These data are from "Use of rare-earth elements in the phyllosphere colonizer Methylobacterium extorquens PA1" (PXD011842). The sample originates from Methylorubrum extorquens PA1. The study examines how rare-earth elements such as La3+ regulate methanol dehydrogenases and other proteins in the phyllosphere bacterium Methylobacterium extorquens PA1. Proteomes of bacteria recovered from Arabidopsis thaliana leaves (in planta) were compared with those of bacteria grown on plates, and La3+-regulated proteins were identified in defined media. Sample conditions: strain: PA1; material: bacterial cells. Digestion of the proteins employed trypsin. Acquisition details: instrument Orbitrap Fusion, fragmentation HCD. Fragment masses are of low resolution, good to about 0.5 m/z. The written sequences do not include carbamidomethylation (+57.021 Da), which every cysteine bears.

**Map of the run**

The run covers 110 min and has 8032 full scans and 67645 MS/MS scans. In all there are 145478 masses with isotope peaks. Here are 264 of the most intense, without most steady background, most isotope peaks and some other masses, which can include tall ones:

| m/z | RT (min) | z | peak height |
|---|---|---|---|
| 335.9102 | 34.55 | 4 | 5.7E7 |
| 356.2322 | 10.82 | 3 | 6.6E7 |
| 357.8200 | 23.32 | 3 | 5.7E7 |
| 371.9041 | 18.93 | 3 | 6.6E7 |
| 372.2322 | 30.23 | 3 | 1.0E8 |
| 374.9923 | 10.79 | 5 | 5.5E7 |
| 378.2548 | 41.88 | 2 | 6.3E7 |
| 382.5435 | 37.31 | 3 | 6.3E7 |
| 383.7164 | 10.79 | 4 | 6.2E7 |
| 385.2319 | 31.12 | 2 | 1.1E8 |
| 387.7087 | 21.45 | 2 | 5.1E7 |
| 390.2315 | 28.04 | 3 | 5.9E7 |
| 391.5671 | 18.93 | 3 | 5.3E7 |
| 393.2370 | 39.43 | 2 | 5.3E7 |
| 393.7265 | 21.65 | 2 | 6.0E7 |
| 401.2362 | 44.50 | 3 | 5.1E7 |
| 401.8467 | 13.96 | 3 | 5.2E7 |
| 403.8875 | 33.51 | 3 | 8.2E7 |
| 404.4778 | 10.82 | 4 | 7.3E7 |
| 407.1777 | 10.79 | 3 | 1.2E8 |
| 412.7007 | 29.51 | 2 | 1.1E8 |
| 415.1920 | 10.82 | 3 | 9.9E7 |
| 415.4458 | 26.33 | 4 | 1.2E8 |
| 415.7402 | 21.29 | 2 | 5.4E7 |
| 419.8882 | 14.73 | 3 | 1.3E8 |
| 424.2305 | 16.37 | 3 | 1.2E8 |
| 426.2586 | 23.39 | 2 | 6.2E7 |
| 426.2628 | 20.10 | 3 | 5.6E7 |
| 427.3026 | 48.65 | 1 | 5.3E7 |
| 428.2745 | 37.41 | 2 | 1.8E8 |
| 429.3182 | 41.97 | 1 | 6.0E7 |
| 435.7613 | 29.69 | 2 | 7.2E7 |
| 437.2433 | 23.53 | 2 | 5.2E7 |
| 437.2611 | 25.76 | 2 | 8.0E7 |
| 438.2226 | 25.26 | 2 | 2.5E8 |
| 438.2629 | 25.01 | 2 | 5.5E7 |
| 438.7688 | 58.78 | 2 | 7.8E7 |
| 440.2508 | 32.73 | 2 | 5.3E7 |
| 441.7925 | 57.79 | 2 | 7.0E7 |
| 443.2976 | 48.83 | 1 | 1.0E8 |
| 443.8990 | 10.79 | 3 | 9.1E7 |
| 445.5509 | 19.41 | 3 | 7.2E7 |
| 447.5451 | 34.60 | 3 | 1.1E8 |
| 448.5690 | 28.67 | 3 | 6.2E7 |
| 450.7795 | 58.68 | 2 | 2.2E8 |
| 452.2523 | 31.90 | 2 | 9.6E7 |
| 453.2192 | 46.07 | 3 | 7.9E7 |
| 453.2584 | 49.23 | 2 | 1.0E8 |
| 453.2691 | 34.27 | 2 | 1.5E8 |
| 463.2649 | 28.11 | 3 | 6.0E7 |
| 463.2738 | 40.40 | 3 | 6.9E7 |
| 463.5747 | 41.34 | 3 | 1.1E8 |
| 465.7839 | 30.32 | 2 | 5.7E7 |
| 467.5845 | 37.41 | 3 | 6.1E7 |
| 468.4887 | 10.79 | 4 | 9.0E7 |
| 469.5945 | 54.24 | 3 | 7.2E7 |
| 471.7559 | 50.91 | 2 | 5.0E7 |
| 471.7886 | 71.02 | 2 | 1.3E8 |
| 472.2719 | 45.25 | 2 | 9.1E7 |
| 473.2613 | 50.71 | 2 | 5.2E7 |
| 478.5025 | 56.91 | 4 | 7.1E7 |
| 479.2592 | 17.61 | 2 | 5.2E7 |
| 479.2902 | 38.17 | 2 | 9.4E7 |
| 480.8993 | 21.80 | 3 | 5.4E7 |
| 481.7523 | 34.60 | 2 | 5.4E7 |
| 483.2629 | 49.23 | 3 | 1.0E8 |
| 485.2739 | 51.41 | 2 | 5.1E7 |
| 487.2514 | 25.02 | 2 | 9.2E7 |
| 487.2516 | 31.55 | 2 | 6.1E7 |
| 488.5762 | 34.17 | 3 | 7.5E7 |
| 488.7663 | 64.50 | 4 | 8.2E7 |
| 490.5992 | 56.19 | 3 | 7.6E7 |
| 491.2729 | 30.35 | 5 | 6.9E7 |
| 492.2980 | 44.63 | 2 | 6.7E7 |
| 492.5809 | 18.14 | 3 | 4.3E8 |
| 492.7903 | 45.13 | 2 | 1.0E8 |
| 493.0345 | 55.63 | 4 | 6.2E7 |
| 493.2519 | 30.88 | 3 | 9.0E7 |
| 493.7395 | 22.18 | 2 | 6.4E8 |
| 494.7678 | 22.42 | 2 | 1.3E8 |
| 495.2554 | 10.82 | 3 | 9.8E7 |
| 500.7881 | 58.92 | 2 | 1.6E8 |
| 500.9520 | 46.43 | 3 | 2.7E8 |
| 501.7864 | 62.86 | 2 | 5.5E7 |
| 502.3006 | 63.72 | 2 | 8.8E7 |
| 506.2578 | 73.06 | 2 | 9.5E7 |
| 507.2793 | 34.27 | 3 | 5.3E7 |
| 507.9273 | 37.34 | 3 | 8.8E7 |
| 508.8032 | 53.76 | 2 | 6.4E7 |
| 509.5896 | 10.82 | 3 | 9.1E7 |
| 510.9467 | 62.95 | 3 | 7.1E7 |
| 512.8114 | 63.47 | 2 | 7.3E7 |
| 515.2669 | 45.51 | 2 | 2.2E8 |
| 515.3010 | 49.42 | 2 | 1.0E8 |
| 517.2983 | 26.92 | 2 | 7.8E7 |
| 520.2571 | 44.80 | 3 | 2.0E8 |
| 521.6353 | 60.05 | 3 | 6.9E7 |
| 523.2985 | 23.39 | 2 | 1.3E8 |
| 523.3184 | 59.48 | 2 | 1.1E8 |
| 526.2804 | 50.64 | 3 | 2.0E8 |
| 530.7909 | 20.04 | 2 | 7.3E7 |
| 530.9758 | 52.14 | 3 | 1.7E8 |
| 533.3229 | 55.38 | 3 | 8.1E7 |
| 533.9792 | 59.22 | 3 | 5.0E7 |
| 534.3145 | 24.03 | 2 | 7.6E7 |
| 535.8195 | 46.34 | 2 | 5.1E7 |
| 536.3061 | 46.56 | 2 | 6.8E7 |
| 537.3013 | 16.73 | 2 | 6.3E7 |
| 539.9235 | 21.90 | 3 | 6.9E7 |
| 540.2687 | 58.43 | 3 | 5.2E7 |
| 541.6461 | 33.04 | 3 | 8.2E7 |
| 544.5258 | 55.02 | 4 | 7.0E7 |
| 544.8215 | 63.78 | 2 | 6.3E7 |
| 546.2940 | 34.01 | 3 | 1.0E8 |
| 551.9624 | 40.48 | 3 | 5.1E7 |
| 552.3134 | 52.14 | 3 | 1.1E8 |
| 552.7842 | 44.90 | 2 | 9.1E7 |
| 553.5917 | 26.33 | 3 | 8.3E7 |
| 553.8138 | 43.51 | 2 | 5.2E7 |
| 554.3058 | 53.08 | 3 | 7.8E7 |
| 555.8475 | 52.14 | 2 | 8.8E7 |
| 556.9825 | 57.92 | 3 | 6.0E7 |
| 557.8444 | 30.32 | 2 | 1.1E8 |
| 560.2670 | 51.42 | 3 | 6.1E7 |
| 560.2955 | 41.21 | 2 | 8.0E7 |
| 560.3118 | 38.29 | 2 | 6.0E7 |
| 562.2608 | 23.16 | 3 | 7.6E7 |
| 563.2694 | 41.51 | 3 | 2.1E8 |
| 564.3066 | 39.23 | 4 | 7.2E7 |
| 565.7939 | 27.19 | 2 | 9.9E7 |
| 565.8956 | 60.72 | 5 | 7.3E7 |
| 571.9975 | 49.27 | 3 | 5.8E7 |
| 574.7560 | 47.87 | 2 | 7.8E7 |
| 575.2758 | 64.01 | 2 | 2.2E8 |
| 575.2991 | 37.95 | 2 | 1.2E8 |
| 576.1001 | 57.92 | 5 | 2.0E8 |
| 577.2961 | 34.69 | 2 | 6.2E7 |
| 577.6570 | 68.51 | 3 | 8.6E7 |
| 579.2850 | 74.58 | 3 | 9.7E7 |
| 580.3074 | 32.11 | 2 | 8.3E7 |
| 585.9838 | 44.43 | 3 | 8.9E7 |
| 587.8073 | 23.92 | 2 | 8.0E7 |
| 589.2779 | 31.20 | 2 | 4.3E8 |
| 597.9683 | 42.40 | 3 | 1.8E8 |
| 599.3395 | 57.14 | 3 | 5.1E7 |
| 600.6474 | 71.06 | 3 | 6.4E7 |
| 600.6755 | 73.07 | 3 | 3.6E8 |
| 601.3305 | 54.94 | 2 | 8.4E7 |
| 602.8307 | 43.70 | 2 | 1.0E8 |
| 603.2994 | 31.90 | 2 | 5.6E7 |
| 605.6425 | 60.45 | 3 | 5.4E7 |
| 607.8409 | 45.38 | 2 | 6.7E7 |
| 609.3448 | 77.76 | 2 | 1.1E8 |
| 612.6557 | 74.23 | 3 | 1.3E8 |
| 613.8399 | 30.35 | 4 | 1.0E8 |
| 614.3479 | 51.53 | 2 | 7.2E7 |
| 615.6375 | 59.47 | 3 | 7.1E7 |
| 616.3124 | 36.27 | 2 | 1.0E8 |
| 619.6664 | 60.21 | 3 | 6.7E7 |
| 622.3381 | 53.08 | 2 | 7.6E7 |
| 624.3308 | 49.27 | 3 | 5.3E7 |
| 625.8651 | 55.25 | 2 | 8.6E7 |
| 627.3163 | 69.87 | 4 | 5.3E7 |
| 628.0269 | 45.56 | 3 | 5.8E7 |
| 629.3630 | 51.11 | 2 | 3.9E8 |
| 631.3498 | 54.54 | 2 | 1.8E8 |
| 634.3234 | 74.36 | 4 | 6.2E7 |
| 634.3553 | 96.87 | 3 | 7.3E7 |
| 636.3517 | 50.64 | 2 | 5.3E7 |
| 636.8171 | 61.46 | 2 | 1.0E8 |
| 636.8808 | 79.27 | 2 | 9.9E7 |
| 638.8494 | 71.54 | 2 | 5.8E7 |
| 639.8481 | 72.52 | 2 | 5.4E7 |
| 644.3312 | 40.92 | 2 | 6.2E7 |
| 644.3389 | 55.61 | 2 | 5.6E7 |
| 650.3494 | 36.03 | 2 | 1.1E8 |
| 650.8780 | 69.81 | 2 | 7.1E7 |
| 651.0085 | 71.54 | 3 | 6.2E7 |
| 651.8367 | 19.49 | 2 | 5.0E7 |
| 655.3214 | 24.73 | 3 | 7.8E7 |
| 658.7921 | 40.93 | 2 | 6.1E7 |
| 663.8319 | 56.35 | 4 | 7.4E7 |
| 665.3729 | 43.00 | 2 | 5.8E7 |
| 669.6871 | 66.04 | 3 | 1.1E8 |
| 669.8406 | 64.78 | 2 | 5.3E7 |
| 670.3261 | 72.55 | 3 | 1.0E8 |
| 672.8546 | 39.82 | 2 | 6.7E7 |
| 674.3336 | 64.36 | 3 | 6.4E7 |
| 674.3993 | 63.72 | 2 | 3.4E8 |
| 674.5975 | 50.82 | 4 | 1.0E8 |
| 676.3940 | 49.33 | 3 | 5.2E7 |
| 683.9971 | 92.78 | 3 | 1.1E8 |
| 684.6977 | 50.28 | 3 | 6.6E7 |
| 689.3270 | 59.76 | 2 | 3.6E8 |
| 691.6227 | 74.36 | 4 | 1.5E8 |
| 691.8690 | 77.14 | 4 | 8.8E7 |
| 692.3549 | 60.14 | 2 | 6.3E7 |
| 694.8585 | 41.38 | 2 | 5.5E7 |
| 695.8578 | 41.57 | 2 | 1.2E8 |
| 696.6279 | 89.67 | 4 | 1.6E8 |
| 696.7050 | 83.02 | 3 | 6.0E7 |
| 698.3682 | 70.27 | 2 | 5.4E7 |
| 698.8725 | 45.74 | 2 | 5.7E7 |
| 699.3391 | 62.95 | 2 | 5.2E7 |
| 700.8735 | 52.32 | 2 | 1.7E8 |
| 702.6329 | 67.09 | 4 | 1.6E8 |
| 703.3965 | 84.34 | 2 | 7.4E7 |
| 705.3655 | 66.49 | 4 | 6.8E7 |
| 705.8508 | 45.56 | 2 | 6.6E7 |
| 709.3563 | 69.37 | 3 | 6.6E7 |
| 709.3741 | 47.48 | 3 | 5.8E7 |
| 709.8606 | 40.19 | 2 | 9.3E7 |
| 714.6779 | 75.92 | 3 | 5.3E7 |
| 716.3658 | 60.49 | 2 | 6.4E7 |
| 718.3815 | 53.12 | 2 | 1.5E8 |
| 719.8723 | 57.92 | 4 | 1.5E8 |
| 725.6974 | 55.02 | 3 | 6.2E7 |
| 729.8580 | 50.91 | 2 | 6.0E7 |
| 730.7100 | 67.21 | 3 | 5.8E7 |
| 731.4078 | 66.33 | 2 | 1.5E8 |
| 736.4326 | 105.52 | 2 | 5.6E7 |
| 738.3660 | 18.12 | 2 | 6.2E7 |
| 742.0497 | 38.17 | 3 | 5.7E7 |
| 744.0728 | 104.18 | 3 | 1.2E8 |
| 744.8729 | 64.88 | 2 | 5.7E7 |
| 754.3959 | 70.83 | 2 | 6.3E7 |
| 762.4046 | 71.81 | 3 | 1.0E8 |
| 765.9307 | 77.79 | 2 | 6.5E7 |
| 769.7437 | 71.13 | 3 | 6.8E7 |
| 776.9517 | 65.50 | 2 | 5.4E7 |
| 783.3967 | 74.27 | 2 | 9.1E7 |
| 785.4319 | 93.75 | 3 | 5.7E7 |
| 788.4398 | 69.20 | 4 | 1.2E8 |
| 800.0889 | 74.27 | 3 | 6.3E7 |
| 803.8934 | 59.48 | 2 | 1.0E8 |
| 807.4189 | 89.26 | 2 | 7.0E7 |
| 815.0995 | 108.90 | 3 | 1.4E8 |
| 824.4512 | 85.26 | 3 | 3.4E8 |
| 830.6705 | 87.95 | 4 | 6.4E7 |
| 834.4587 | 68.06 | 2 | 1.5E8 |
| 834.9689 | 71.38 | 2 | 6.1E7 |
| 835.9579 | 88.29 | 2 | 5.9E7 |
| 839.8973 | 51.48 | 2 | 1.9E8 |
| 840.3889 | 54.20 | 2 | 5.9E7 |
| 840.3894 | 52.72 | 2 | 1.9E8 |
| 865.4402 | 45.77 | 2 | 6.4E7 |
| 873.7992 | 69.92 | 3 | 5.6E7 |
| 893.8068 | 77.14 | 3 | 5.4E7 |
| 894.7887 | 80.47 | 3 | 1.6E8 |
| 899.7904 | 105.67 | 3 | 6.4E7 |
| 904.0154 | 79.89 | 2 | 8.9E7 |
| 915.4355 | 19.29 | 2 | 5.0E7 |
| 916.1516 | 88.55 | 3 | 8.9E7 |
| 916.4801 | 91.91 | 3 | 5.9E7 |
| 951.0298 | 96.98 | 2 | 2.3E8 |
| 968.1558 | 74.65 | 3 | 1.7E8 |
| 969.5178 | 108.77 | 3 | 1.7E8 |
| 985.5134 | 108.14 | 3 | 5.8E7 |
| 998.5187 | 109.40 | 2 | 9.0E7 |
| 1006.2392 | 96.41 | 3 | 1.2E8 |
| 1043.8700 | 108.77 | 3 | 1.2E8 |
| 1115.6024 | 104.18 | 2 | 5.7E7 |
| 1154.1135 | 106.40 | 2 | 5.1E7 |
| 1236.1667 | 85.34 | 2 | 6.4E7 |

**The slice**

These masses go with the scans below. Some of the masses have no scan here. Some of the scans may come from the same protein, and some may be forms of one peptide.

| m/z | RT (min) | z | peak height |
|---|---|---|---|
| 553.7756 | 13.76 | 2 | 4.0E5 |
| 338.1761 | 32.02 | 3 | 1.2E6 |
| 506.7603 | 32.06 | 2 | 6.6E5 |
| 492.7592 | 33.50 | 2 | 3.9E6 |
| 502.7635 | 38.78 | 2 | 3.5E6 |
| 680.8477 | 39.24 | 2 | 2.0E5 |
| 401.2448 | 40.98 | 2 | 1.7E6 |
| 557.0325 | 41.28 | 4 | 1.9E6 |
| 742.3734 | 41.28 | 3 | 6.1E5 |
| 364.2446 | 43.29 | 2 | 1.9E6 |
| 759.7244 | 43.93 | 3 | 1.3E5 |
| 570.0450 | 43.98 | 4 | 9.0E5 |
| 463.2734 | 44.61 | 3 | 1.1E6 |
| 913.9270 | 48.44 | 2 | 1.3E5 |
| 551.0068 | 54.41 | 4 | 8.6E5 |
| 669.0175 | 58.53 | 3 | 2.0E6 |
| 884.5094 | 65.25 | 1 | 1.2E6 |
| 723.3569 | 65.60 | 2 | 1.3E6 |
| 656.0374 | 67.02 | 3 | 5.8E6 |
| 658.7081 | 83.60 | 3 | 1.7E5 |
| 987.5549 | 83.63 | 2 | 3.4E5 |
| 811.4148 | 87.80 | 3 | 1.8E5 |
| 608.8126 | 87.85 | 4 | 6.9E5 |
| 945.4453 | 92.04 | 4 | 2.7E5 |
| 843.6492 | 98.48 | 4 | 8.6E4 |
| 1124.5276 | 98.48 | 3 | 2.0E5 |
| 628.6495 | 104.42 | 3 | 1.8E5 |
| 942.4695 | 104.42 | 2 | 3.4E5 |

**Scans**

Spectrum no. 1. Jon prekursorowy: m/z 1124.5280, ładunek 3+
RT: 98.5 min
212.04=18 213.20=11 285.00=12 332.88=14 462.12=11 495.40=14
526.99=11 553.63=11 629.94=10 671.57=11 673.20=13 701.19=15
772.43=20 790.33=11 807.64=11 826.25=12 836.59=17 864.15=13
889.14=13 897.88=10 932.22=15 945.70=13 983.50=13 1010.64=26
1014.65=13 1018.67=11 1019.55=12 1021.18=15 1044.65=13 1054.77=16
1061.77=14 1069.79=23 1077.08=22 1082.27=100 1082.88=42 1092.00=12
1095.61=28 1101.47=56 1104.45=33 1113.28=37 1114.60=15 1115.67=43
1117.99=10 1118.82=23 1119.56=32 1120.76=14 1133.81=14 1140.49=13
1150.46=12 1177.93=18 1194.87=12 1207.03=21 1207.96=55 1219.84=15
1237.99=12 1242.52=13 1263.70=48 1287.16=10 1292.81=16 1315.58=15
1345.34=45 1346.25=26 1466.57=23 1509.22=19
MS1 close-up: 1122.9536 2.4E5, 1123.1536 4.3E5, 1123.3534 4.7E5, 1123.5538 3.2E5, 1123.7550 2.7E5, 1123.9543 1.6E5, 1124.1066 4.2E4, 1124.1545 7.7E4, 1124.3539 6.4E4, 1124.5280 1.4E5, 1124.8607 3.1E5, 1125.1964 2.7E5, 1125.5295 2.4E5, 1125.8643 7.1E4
Hits:
- AGPGGTGADYLNCPMDREQYEAFVAALIAGEK (90%)
Protein: Methylenetetrahydrofolate--tRNA-(uracil-5-)-methyltransferase TrmFO (trmFO, A9VXT4, Methylorubrum extorquens)
Labelled peaks: 701.19 y7, 772.43 y8, 889.14 y16-H2O 2+, 897.88 y16 2+, 932.22 b18 2+, 1018.67 y10, 1021.18 y18 2+, 1069.79 y19 2+, 1082.27 y30 3+, 1118.82 prec-H2O 3+, 1177.93 b22 2+, 1207.03 y21 2+, 1466.57 y26 2+

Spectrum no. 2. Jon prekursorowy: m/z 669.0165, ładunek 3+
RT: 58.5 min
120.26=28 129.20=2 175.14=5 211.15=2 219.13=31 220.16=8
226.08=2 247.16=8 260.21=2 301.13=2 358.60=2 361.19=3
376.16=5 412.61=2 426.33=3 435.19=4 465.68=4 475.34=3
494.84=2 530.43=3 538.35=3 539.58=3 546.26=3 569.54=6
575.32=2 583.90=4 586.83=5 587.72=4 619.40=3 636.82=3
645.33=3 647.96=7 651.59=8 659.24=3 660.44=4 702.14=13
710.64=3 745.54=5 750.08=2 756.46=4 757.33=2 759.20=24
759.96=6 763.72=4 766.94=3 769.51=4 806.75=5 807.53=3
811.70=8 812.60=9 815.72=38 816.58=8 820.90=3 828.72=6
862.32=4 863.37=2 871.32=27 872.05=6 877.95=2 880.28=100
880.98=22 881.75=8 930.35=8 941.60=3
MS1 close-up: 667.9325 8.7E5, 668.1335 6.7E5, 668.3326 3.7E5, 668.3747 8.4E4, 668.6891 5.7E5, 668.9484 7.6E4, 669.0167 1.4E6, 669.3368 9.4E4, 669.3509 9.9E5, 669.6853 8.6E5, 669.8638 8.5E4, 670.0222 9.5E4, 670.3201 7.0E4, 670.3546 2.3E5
Hits:
- FVELNTEIERENGLSVR (99%)
Protein: Shikimate kinase (aroK, A0A2N9ASR7, Methylorubrum extorquens)
Labelled peaks: 120.26 immonium F, 175.14 y1, 219.13 a2, 247.16 b2, 361.19 y3, 376.16 b3, 645.33 y6, 702.14 y12 2+, 759.20 y13 2+, 815.72 y14 2+, 871.32 y15-H2O 2+ or y15-NH3 2+, 880.28 y15 2+, 930.35 y8

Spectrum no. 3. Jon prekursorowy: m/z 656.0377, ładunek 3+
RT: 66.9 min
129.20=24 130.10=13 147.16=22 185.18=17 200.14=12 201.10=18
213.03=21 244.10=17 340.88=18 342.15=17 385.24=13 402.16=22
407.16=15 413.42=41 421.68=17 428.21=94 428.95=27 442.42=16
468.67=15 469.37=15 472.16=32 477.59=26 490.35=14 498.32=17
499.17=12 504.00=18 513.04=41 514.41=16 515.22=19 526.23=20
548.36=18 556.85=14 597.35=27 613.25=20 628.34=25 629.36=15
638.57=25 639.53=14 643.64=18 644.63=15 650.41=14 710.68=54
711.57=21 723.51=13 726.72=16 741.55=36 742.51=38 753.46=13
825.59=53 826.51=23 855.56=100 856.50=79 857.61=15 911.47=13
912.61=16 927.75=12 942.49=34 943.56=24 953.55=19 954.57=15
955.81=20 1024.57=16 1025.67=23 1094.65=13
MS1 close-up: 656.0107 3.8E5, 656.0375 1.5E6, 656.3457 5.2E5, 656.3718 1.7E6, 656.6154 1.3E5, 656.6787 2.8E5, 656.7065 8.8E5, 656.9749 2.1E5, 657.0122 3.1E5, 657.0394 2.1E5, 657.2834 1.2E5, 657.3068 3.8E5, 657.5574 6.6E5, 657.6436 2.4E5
Hits:
- VIRDLLDQASPDQIALAK (99%)
Protein: Shikimate kinase (aroK, A0A2N9ASR7, Methylorubrum extorquens)
Labelled peaks: 147.16 y1, 185.18 a2 or b3 2+, 200.14 y2-H2O, 201.10 y2-NH3, 213.03 b2, 385.24 y4-NH3, 402.16 y4, 413.42 b7 2+, 428.21 y8 2+, 472.16 y9 2+, 477.59 b8 2+, 498.32 y5-NH3 or y10-H2O 2+, 504.00 b9-H2O 2+, 513.04 b9 2+, 515.22 y5, 597.35 b5, 650.41 prec-H2O 3+, 710.68 b6, 711.57 b6 M+1, 726.72 b13 2+, 825.59 b7, 826.51 b7 M+1, 855.56 y8, 942.49 y9, 943.56 y9 M+1, 953.55 b8, 1024.57 b9

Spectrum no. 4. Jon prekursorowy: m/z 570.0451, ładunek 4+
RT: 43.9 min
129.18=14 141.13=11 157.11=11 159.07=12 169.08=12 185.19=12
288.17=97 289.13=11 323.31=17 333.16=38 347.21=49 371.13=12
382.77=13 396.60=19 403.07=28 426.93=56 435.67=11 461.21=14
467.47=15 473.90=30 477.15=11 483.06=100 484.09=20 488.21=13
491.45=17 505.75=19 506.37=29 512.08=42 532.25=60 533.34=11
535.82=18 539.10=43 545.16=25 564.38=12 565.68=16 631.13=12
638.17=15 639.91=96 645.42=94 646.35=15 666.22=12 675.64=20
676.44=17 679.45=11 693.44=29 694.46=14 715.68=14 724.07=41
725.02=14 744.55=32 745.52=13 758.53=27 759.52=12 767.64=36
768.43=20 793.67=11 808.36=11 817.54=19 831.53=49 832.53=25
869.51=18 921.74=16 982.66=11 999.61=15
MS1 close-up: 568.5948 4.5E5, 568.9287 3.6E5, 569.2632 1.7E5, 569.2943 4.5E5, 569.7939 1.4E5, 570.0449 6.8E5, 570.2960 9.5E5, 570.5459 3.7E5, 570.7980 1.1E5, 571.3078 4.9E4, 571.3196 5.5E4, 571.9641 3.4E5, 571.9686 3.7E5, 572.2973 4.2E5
Hits:
- VRDQGHVEGKGDPASVLEDLR (99%)
Protein: Shikimate kinase (aroK, A0A2N9ASR7, Methylorubrum extorquens)
Labelled peaks: 157.11 y1-H2O, 288.17 y2, 323.31 y5 2+, 347.21 b6 2+, 371.13 b3, 426.93 b12 3+, 483.06 b14 3+, 512.08 b15 3+, 532.25 y4, 533.34 y4 M+1, 565.68 prec-H2O 4+, 639.91 b12 2+, 645.42 y5, 646.35 y5 M+1, 693.44 b6, 694.46 b6 M+1, 724.07 b14 2+, 744.55 y6, 745.52 y6 M+1, 758.53 b15-H2O 2+, 767.64 b15 2+, 831.53 y7, 832.53 y7 M+1, 982.66 y9-NH3, 999.61 y9

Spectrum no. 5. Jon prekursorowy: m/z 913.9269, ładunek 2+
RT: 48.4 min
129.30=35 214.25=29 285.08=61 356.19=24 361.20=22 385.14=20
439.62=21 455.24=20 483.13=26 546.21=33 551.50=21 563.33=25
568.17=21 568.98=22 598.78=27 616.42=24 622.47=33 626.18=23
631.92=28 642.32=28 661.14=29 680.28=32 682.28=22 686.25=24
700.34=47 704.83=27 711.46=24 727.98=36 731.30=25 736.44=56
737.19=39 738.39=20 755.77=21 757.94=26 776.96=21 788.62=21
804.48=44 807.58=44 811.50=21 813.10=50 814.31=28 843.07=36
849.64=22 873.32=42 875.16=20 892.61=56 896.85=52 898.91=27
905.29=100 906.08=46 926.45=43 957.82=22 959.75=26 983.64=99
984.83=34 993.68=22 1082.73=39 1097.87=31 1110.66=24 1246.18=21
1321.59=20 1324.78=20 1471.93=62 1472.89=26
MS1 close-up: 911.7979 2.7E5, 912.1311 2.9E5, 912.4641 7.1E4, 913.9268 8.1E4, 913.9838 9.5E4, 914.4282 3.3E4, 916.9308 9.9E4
Hits:
- SDDANGNAVGLLHQEMR (99%)
Protein: Methylenetetrahydrofolate--tRNA-(uracil-5-)-methyltransferase TrmFO (trmFO, A9VXT4, Methylorubrum extorquens)
Labelled peaks: 361.20 a4, 563.33 y4, 682.28 y5-H2O, 700.34 y5, 755.77 y14 2+, 813.10 y15 2+, 905.29 prec-H2O 2+, 926.45 y7, 983.64 y8, 984.83 y8 M+1, 1082.73 y9, 1110.66 b12-NH3, 1324.78 y12

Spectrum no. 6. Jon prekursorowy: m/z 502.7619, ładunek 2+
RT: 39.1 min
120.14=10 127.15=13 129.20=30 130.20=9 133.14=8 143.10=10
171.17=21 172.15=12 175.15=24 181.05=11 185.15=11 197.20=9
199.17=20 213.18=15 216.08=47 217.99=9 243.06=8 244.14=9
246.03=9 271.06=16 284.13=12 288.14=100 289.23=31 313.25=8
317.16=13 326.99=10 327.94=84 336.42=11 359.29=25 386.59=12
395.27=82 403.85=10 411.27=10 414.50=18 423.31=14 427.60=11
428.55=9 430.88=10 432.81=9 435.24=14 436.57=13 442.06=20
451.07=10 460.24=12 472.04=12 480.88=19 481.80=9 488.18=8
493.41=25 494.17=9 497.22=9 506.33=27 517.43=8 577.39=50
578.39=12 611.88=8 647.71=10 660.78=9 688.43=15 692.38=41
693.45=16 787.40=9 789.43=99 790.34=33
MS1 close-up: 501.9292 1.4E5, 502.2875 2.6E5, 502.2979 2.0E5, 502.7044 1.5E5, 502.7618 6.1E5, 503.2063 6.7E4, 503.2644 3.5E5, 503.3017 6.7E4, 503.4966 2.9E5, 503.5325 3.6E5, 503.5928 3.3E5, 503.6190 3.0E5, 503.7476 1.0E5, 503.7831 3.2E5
Hits:
- TNPDAFIAR (99%)
Protein: DUF2937 family protein (KEC54_13145, A0AAX3WPV4, Methylorubrum extorquens)
Labelled peaks: 120.14 immonium F, 175.15 y1, 199.17 b2-NH3, 216.08 b2, 246.03 y2, 313.25 b3, 359.29 y3, 395.27 y7 2+, 488.18 y4-H2O, 506.33 y4, 577.39 y5, 578.39 y5 M+1, 692.38 y6, 693.45 y6 M+1, 789.43 y7, 790.34 y7 M+1

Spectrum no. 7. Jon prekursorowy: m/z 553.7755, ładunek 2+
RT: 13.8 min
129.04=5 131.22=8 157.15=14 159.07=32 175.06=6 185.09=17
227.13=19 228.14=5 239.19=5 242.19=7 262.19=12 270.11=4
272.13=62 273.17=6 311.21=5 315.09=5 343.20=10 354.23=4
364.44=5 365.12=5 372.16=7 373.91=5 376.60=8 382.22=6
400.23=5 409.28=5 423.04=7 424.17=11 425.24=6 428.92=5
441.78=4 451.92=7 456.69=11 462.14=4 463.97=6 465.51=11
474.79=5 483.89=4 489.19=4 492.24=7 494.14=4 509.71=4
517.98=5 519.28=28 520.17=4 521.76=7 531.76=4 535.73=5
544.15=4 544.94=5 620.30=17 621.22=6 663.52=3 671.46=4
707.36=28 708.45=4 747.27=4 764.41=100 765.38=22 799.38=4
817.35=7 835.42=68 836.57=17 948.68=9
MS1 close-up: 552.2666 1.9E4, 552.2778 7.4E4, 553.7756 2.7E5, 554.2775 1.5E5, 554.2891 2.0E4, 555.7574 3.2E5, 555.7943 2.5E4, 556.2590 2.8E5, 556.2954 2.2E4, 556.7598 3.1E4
Hits:
- SALAGSTGAESR (99%)
Protein: a variant or close relative of Shikimate kinase (aroK, A0A2N9ASR7, Methylorubrum extorquens)
Labelled peaks: 131.22 a2, 157.15 y1-H2O, 159.07 b2, 175.06 y1, 262.19 y2, 272.13 b3, 343.20 b4, 354.23 y7 2+, 372.16 a5, 382.22 b5-H2O, 400.23 b5, 462.14 y4, 474.79 y10 2+, 519.28 y5, 520.17 y5 M+1, 620.30 y6, 621.22 y6 M+1, 707.36 y7, 708.45 y7 M+1, 764.41 y8, 765.38 y8 M+1, 835.42 y9, 836.57 y9 M+1, 948.68 y10

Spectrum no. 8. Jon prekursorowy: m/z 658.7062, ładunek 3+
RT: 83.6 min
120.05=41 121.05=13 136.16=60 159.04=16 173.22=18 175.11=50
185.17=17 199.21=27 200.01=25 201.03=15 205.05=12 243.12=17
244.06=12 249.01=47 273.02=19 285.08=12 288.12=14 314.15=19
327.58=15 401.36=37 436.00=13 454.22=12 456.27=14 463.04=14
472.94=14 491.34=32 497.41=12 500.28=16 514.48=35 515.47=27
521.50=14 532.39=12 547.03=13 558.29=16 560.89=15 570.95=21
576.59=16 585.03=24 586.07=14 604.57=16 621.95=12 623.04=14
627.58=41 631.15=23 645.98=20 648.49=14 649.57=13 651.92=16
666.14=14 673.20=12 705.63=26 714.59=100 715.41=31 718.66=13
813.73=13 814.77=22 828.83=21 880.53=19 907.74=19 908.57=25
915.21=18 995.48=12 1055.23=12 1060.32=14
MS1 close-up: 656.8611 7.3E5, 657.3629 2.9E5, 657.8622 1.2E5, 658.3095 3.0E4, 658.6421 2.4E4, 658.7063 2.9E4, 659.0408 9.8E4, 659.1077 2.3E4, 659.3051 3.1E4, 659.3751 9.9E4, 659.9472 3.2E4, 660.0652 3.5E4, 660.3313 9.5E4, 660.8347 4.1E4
Hits:
- YIAQLESGQGNVSIILLR (99%)
Protein: Shikimate kinase (aroK, A0A2N9ASR7, Methylorubrum extorquens)
Labelled peaks: 136.16 immonium Y, 175.11 y1, 401.36 y3, 497.41 y4-NH3, 514.48 y4, 621.95 b12-H2O 2+, 627.58 y5, 631.15 b12 2+, 714.59 y6, 715.41 y6 M+1, 813.73 y7

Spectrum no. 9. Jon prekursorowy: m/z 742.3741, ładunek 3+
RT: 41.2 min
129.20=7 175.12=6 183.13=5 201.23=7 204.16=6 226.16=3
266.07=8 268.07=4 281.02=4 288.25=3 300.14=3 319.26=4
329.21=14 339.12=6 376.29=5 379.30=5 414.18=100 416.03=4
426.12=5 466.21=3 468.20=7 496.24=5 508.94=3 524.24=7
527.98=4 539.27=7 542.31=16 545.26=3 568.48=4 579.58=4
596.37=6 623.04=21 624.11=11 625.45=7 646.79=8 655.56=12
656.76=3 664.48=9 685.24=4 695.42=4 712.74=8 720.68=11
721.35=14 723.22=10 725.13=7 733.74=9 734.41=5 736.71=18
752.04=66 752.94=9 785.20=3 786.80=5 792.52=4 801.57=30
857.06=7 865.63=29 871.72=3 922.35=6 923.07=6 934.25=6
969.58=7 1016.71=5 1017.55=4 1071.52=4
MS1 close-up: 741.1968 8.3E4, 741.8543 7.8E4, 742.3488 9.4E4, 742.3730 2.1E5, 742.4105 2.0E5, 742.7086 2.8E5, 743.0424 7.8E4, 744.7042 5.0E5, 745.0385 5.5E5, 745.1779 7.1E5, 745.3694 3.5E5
Hits:
- TADAHQVPAGGALAVDREGFSR (90%)
Protein: Methylenetetrahydrofolate--tRNA-(uracil-5-)-methyltransferase TrmFO (trmFO, A9VXT4, Methylorubrum extorquens)
Labelled peaks: 175.12 y1, 288.25 b3, 466.21 y4, 496.24 b5, 623.04 y18 3+, 646.79 y19 3+, 655.56 b20 3+, 723.22 b7, 736.71 prec-H2O 3+, 752.04 y15 2+, 801.57 y16 2+, 865.63 y17 2+, 934.25 y18 2+, 969.58 y19 2+

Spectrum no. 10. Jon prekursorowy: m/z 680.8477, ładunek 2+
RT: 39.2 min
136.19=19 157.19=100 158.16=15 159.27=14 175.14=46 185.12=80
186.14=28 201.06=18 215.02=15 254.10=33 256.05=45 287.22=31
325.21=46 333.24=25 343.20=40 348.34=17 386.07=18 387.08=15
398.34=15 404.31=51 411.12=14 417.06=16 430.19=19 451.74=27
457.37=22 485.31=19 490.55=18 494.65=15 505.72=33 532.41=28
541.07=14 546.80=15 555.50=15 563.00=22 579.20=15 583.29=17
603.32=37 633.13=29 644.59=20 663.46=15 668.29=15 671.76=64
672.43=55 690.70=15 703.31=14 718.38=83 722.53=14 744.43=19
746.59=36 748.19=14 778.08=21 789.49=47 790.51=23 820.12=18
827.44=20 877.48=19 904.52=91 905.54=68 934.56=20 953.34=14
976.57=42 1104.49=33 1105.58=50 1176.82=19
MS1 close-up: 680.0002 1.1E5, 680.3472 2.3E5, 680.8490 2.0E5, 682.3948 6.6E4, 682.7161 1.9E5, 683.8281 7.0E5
Hits:
- AIASLDADAQATGR as its M+1 isotope (99%)
Protein: DUF2937 family protein (KEC54_13145, A0AAX3WPV4, Methylorubrum extorquens)
Labelled peaks: 157.19 a2, 175.14 y1, 185.12 b2, 256.05 b3, 325.21 b4-H2O, 333.24 y3, 343.20 b4, 404.31 y4, 532.41 y5, 603.32 y6, 671.76 prec-H2O 2+, 718.38 y7, 789.49 y8, 790.51 y8 M+1, 904.52 y9, 905.54 y9 M+1, 1104.49 y11

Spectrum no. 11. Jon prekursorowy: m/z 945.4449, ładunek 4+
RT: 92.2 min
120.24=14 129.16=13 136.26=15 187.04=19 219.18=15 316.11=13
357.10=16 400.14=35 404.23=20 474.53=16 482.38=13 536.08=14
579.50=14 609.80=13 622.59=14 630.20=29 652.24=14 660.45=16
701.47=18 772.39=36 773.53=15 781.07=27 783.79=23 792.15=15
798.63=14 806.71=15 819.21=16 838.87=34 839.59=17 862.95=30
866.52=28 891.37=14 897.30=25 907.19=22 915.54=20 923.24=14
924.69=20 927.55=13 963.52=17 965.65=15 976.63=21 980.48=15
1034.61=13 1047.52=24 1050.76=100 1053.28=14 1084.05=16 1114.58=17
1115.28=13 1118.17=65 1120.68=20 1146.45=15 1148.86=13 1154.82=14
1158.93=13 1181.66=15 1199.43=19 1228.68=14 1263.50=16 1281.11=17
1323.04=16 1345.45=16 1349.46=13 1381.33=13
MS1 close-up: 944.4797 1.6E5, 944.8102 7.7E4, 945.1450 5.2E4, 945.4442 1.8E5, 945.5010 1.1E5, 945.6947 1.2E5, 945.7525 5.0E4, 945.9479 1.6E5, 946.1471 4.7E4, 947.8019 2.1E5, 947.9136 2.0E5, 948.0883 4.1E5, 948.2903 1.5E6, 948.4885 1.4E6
Hits:
- YDKAGPGGTGADYLNCPMDREQYEAFVAALIAGEK as its M+1 isotope (35%)
Protein: Methylenetetrahydrofolate--tRNA-(uracil-5-)-methyltransferase TrmFO (trmFO, A9VXT4, Methylorubrum extorquens), if the peptide is right
Labelled peaks: 120.24 immonium F, 129.16 y1-H2O, 316.11 y3-NH3 or y6 2+, 404.23 y4, 609.80 y12 2+, 630.20 y6, 701.47 y7, 772.39 y8, 773.53 y8 M+1, 1263.50 y22 2+, 1345.45 b24 2+

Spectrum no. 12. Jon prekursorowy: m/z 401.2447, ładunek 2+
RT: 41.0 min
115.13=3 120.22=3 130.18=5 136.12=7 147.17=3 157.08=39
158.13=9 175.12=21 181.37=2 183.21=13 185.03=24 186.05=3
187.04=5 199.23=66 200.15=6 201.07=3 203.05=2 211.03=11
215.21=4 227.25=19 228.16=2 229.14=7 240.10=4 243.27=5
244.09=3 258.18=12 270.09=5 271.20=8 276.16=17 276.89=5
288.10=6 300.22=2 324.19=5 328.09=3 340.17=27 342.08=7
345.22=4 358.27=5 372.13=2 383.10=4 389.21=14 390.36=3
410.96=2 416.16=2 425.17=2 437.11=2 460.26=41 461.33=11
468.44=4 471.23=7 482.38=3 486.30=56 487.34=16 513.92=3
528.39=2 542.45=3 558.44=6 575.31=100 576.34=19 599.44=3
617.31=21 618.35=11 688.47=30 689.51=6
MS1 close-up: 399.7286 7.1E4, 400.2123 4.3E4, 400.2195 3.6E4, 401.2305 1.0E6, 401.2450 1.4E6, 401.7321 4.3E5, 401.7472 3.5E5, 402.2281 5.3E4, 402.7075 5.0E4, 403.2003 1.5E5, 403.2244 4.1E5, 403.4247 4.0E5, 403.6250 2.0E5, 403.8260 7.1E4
Hits:
- LLDATLR (99%)
Protein: Methylenetetrahydrofolate--tRNA-(uracil-5-)-methyltransferase TrmFO (trmFO, A9VXT4, Methylorubrum extorquens)
Labelled peaks: 157.08 y1-H2O, 175.12 y1, 199.23 a2, 227.25 b2, 271.20 y2-NH3, 324.19 b3-H2O, 389.21 y3, 390.36 y3 M+1, 460.26 y4, 461.33 y4 M+1, 575.31 y5, 576.34 y5 M+1, 688.47 y6, 689.51 y6 M+1

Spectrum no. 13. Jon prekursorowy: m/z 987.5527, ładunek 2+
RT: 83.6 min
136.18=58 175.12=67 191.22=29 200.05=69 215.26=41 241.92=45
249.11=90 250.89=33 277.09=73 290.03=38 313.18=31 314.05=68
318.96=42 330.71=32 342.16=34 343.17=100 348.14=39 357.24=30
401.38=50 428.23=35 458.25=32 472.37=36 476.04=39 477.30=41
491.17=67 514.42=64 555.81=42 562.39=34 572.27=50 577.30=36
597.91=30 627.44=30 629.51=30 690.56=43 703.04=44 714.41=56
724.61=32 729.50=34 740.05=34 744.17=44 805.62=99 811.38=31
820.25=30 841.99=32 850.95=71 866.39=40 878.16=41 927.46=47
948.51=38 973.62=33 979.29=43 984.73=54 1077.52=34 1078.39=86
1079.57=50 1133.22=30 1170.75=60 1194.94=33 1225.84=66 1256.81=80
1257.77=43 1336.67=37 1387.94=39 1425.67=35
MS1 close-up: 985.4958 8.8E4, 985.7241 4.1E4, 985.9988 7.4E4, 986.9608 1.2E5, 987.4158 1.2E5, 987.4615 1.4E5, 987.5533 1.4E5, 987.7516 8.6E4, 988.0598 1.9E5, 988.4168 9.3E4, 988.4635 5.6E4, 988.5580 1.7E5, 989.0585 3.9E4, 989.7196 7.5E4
The same neutral mass as scan 8, at another charge and at about the same time. The peaks in common include scan 8's y1, y3, y4, y5 and y6.
Hits:
- YIAQLESGQGNVSIILLR (99%)
Protein: Shikimate kinase (aroK, A0A2N9ASR7, Methylorubrum extorquens)
Labelled peaks: 175.12 y1, 249.11 a2, 277.09 b2, 348.14 b3, 401.38 y3, 458.25 b4-H2O, 514.42 y4, 627.44 y5, 714.41 y6, 805.62 b7, 927.46 y8, 984.73 y9, 1256.81 y12, 1257.77 y12 M+1

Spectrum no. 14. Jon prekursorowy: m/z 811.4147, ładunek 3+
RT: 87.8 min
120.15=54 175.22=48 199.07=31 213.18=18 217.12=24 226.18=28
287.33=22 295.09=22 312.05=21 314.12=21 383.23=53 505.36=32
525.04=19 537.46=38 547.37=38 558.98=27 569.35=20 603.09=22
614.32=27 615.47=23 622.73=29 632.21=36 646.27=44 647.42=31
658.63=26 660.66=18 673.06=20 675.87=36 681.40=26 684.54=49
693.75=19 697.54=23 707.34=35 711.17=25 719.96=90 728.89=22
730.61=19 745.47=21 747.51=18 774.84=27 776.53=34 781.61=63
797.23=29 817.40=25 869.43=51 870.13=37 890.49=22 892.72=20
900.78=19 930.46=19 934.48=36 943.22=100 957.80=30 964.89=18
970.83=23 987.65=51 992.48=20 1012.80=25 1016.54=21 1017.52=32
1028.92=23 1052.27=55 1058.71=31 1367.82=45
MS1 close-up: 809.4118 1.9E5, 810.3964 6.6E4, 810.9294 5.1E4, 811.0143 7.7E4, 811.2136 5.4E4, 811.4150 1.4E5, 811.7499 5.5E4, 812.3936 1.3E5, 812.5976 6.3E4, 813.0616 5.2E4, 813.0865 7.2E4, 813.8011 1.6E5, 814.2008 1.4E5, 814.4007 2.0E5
Hits:
- ESLAFFDAIAPIVHRDSIDMGK (99%)
Protein: Methylenetetrahydrofolate--tRNA-(uracil-5-)-methyltransferase TrmFO (trmFO, A9VXT4, Methylorubrum extorquens)
Labelled peaks: 120.15 immonium F, 199.07 b2-H2O, 217.12 b2, 312.05 b3-H2O, 383.23 y7 2+ or b4-H2O, 684.54 y12 2+, 719.96 y13 2+, 747.51 b14-H2O 2+ or y7-H2O, 776.53 y14 2+, 869.43 y16 2+, 943.22 y17 2+, 992.48 b18 2+, 1016.54 y18 2+, 1052.27 y19 2+, 1058.71 y9, 1367.82 y12

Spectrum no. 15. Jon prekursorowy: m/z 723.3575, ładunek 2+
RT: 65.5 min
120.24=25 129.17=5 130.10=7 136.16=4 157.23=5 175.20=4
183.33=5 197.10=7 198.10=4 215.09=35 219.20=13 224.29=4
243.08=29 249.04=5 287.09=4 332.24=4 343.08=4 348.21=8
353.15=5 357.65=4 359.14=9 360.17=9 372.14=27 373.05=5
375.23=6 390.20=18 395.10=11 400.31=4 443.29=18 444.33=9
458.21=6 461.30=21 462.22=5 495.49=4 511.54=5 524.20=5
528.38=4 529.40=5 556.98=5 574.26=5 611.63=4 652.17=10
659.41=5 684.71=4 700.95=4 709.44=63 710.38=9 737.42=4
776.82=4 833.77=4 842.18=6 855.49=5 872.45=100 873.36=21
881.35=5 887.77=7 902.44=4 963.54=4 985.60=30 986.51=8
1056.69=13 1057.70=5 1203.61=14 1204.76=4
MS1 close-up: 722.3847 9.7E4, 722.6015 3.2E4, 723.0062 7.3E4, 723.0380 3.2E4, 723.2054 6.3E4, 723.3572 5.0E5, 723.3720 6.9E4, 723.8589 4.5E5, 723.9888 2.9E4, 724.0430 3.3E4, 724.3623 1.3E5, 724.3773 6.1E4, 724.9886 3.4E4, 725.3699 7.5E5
Hits:
- EIFAIYGQEGYR (99%)
Protein: Shikimate kinase (aroK, A0A2N9ASR7, Methylorubrum extorquens)
Labelled peaks: 120.24 immonium F, 136.16 immonium Y, 157.23 y1-H2O, 175.20 y1, 215.09 a2, 243.08 b2, 372.14 b3-H2O, 373.05 b3-H2O M+1, 390.20 b3, 395.10 y3, 443.29 b4-H2O, 461.30 b4, 462.22 b4 M+1, 524.20 y4, 574.26 b5, 652.17 y5, 709.44 y6, 710.38 y6 M+1, 737.42 b6, 855.49 y7-NH3, 872.45 y7, 873.36 y7 M+1, 985.60 y8, 986.51 y8 M+1, 1056.69 y9, 1057.70 y9 M+1, 1203.61 y10, 1204.76 y10 M+1

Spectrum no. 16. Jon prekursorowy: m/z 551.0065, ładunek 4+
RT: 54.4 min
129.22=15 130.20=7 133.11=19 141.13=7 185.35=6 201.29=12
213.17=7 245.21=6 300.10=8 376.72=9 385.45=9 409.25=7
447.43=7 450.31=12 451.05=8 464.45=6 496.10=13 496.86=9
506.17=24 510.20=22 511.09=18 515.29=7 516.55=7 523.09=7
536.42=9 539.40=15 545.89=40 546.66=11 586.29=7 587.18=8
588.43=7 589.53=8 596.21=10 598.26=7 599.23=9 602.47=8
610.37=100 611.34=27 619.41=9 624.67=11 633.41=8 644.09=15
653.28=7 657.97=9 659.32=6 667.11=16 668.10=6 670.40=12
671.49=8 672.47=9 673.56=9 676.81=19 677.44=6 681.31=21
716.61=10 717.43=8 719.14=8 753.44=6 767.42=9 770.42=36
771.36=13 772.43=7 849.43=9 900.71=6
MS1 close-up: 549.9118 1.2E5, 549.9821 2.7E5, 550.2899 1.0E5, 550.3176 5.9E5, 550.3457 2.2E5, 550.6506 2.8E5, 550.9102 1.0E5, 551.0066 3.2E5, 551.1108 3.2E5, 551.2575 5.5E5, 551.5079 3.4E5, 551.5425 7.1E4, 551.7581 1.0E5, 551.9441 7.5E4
Hits:
- ATDAHHTDGLAELVCSNSFR (99%)
Protein: Methylenetetrahydrofolate--tRNA-(uracil-5-)-methyltransferase TrmFO (trmFO, A9VXT4, Methylorubrum extorquens)
Labelled peaks: 409.25 y3, 496.10 b5, 510.20 b10 2+, 545.89 b11 2+, 610.37 y5, 611.34 y5 M+1, 633.41 b6, 657.97 b13-H2O 2+, 667.11 b13 2+, 716.61 b14 2+, 753.44 y6-NH3, 770.42 y6, 771.36 y6 M+1, 849.43 b8

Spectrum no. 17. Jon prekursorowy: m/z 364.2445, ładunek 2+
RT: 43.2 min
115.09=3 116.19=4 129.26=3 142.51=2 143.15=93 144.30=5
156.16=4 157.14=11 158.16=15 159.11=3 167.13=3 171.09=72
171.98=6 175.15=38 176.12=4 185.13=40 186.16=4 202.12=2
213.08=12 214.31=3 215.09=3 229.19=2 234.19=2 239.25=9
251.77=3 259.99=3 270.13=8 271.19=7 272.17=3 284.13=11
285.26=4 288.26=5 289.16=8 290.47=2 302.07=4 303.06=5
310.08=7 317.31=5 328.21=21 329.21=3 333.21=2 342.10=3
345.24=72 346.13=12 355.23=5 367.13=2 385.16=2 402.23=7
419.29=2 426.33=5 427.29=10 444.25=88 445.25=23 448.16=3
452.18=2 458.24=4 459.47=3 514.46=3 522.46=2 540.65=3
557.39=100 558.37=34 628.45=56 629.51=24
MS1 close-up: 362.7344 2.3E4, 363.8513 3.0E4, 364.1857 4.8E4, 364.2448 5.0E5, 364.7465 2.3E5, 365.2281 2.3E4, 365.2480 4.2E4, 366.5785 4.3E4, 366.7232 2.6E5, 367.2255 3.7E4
Hits:
- VALVGLR (99%)
Protein: Shikimate kinase (aroK, A0A2N9ASR7, Methylorubrum extorquens)
Labelled peaks: 143.15 a2, 157.14 y1-H2O, 158.16 y1-NH3, 171.09 b2, 175.15 y1, 270.13 y2-H2O, 284.13 b3, 288.26 y2, 328.21 y3-NH3, 345.24 y3, 427.29 y4-NH3, 444.25 y4, 445.25 y4 M+1, 557.39 y5, 558.37 y5 M+1, 628.45 y6, 629.51 y6 M+1

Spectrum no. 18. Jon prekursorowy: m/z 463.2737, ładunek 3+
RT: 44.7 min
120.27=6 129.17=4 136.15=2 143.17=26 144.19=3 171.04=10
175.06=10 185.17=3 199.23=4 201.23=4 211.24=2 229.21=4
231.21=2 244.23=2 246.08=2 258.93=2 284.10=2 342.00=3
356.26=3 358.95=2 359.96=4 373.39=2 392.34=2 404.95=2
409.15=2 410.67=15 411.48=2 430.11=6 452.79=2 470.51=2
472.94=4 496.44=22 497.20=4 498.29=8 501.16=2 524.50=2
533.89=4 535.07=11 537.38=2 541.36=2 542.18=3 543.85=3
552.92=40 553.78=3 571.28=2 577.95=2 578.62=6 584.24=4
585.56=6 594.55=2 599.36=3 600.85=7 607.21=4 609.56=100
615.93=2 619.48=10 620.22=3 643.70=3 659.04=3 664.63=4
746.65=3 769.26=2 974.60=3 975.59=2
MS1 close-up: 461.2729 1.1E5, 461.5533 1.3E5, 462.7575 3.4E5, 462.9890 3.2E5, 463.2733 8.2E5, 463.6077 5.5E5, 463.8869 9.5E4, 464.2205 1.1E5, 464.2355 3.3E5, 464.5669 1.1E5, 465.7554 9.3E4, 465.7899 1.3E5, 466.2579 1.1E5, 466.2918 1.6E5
Hits:
- AVLLSREPLYAR (99%)
Protein: Shikimate kinase (aroK, A0A2N9ASR7, Methylorubrum extorquens)
Labelled peaks: 136.15 immonium Y, 143.17 a2, 171.04 b2, 175.06 y1, 246.08 y2, 284.10 b3, 409.15 y3, 452.79 y7 2+, 496.44 y8 2+, 552.92 y9 2+, 609.56 y10 2+, 619.48 y5, 659.04 y11 2+

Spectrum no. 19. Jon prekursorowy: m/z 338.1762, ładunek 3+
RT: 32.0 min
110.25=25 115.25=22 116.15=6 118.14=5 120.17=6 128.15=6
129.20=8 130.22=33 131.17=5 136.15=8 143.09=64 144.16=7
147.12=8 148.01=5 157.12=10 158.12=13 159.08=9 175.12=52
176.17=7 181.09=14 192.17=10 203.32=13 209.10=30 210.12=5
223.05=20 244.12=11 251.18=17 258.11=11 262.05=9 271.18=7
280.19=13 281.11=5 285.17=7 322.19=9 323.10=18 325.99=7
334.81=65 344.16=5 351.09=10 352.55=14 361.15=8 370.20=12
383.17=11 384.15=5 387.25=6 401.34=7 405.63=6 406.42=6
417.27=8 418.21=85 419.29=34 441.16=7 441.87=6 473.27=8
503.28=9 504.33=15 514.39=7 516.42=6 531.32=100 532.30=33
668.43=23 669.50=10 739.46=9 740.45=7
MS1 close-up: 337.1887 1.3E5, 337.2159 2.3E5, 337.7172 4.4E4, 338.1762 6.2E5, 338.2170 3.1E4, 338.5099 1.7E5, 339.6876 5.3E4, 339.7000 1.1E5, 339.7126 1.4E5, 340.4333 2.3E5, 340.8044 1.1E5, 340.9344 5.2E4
Hits:
- MAAAHLGWR (99%)
Protein: Shikimate kinase (aroK, A0A2N9ASR7, Methylorubrum extorquens)
Labelled peaks: 157.12 y1-H2O, 158.12 y1-NH3, 159.08 immonium W, 175.12 y1, 181.09 y2 2+, 334.81 y5 2+, 344.16 y2-NH3, 361.15 y2, 370.20 y6 2+, 418.21 y3, 419.29 y3 M+1, 441.16 y8 2+, 531.32 y4, 532.30 y4 M+1, 668.43 y5, 669.50 y5 M+1, 739.46 y6

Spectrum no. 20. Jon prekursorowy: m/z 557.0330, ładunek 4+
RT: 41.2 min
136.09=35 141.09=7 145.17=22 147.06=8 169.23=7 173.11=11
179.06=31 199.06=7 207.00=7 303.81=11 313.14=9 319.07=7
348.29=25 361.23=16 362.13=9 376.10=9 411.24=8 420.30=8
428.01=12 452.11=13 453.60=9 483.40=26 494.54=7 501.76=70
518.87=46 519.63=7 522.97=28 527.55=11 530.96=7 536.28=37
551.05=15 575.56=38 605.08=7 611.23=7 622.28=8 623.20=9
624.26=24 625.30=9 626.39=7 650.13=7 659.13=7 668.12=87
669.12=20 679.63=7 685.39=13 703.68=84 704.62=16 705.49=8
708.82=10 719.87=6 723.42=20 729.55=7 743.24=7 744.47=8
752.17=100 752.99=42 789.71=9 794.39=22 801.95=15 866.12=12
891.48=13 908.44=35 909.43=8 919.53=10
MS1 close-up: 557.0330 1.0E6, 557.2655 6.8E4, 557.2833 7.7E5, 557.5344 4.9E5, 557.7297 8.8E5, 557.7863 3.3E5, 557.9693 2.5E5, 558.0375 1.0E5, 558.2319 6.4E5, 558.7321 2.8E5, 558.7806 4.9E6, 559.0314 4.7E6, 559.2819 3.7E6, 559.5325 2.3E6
The same neutral mass as scan 9, in a different charge state and at about the same time. Recurring here: scan 9's b7, y15 2+ and y18 3+.
Hits:
- TADAHQVPAGGALAVDREGFSR (99%)
Protein: Methylenetetrahydrofolate--tRNA-(uracil-5-)-methyltransferase TrmFO (trmFO, A9VXT4, Methylorubrum extorquens)
Labelled peaks: 145.17 a2, 173.11 b2, 483.40 y8 2+, 501.76 y15 3+, 518.87 y9 2+, 575.56 y10 2+, 623.20 y18 3+, 624.26 b6, 625.30 b6 M+1, 668.12 y13 2+, 685.39 y20 3+, 703.68 y14 2+, 708.82 y21 3+, 723.42 b7, 752.17 y15 2+, 891.48 b9

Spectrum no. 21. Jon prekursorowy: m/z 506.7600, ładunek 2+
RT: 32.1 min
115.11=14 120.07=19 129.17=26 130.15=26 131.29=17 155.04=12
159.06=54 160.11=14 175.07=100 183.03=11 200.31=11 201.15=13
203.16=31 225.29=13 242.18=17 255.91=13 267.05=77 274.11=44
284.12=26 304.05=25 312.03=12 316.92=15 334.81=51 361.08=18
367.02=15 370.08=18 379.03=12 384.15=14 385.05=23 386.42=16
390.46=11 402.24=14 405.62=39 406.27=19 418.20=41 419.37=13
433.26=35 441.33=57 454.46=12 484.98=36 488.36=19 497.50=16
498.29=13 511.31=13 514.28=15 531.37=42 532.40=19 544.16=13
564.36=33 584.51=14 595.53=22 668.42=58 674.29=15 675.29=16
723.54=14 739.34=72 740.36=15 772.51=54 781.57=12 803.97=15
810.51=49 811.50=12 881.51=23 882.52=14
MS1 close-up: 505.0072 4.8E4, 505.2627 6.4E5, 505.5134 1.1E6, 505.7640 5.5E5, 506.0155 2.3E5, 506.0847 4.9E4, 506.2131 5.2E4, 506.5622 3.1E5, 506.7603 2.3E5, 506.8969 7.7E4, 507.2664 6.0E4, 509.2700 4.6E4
Same neutral mass as scan 19, at another charge and at about the same time. The peaks in common include that scan's y3, y4, y5, y5 2+, y6 and y8 2+.
Hits:
- MAAAHLGWR (99%)
Protein: Shikimate kinase (aroK, A0A2N9ASR7, Methylorubrum extorquens)
Labelled peaks: 159.06 immonium W, 175.07 y1 or a2, 203.16 b2, 274.11 b3, 334.81 y5 2+, 405.62 y7 2+, 418.20 y3, 419.37 y3 M+1, 441.33 y8 2+, 514.28 y4-NH3, 531.37 y4, 532.40 y4 M+1, 668.42 y5, 739.34 y6, 740.36 y6 M+1, 810.51 y7, 811.50 y7 M+1, 881.51 y8, 882.52 y8 M+1

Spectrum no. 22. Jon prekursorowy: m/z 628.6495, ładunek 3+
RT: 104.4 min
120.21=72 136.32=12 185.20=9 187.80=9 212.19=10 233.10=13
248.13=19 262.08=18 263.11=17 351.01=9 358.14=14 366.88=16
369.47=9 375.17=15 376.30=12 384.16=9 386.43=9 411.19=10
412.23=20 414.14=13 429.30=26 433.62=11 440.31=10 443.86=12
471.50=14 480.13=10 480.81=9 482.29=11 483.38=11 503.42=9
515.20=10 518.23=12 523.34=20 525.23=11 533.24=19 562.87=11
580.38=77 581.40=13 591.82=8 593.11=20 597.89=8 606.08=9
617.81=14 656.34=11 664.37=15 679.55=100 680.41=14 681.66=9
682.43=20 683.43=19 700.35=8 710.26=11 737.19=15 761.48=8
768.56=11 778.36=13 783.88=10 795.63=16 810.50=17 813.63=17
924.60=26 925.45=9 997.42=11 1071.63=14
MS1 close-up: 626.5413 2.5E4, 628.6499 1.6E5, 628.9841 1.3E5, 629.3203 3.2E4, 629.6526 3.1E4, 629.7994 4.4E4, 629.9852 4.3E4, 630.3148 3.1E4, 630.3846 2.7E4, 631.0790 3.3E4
Hits:
- QDNALGTLFNMVGFQTK (99%)
Protein: Methylenetetrahydrofolate--tRNA-(uracil-5-)-methyltransferase TrmFO (trmFO, A9VXT4, Methylorubrum extorquens)
Labelled peaks: 120.21 immonium F, 248.13 y2, 358.14 b3, 411.19 b4-H2O, 412.23 b4-NH3, 429.30 b4, 480.81 b9 2+, 523.34 y4, 580.38 y5, 593.11 y10 2+, 679.55 y6, 680.41 y6 M+1, 681.66 b13 2+, 682.43 b7-H2O, 700.35 b7, 810.50 y7, 813.63 b8, 924.60 y8, 925.45 y8 M+1, 1071.63 y9

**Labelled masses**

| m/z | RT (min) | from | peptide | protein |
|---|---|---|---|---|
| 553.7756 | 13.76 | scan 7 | SALAGSTGAESR | a variant or close relative of aroK |
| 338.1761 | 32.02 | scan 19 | MAAAHLGWR | aroK |
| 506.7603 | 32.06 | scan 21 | MAAAHLGWR | aroK |
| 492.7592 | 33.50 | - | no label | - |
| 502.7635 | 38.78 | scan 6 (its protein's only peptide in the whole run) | TNPDAFIAR | DUF2937 family protein (A0AAX3WPV4) (rests on one peptide) |
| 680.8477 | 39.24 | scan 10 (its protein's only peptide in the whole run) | AIASLDADAQATGR as its M+1 isotope | DUF2937 family protein (A0AAX3WPV4) (rests on one peptide) |
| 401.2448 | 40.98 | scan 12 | LLDATLR | trmFO |
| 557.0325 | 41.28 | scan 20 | TADAHQVPAGGALAVDREGFSR | trmFO |
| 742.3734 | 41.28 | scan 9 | TADAHQVPAGGALAVDREGFSR | trmFO |
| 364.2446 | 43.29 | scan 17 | VALVGLR | aroK |
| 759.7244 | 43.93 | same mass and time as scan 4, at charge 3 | VRDQGHVEGKGDPASVLEDLR | aroK |
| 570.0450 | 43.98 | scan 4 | VRDQGHVEGKGDPASVLEDLR | aroK |
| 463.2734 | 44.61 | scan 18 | AVLLSREPLYAR | aroK |
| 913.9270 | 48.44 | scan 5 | SDDANGNAVGLLHQEMR | trmFO |
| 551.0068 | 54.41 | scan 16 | ATDAHHTDGLAELVCSNSFR | trmFO |
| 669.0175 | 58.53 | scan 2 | FVELNTEIERENGLSVR | aroK |
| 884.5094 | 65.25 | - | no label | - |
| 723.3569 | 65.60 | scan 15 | EIFAIYGQEGYR | aroK |
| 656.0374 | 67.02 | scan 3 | VIRDLLDQASPDQIALAK | aroK |
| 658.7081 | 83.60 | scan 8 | YIAQLESGQGNVSIILLR | aroK |
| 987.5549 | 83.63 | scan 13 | YIAQLESGQGNVSIILLR | aroK |
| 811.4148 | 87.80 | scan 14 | ESLAFFDAIAPIVHRDSIDMGK | trmFO |
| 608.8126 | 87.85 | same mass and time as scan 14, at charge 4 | ESLAFFDAIAPIVHRDSIDMGK | trmFO |
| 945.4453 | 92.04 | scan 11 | YDKAGPGGTGADYLNCPMDREQYEAFVAALIAGEK as its M+1 isotope (only a guess) | trmFO, if the peptide is right |
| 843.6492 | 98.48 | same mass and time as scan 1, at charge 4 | AGPGGTGADYLNCPMDREQYEAFVAALIAGEK | trmFO |
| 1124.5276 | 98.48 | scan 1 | AGPGGTGADYLNCPMDREQYEAFVAALIAGEK | trmFO |
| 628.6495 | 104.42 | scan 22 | QDNALGTLFNMVGFQTK | trmFO |
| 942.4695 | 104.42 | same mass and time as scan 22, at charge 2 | QDNALGTLFNMVGFQTK | trmFO |

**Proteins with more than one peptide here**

- Scans 1, 5, 9, 12, 14, 16, 20 and 22: 7 peptides of Methylenetetrahydrofolate--tRNA-(uracil-5-)-methyltransferase TrmFO (trmFO, A9VXT4, Methylorubrum extorquens). These scans cover residues 38-74, 83-104, 157-178, 188-219, 277-293 and 331-337 of its 474 residues. Scan 11 may belong here too.
- Scans 2, 3, 4, 7, 8, 13, 15, 17, 18, 19 and 21: 9 peptides of Shikimate kinase (aroK, A0A2N9ASR7, Methylorubrum extorquens) or of its close relatives.
- Scans 6 and 10: 2 peptides of DUF2937 family protein (KEC54_13145, A0AAX3WPV4, Methylorubrum extorquens). These scans cover residues 44-57 and 68-76 of its 176 residues.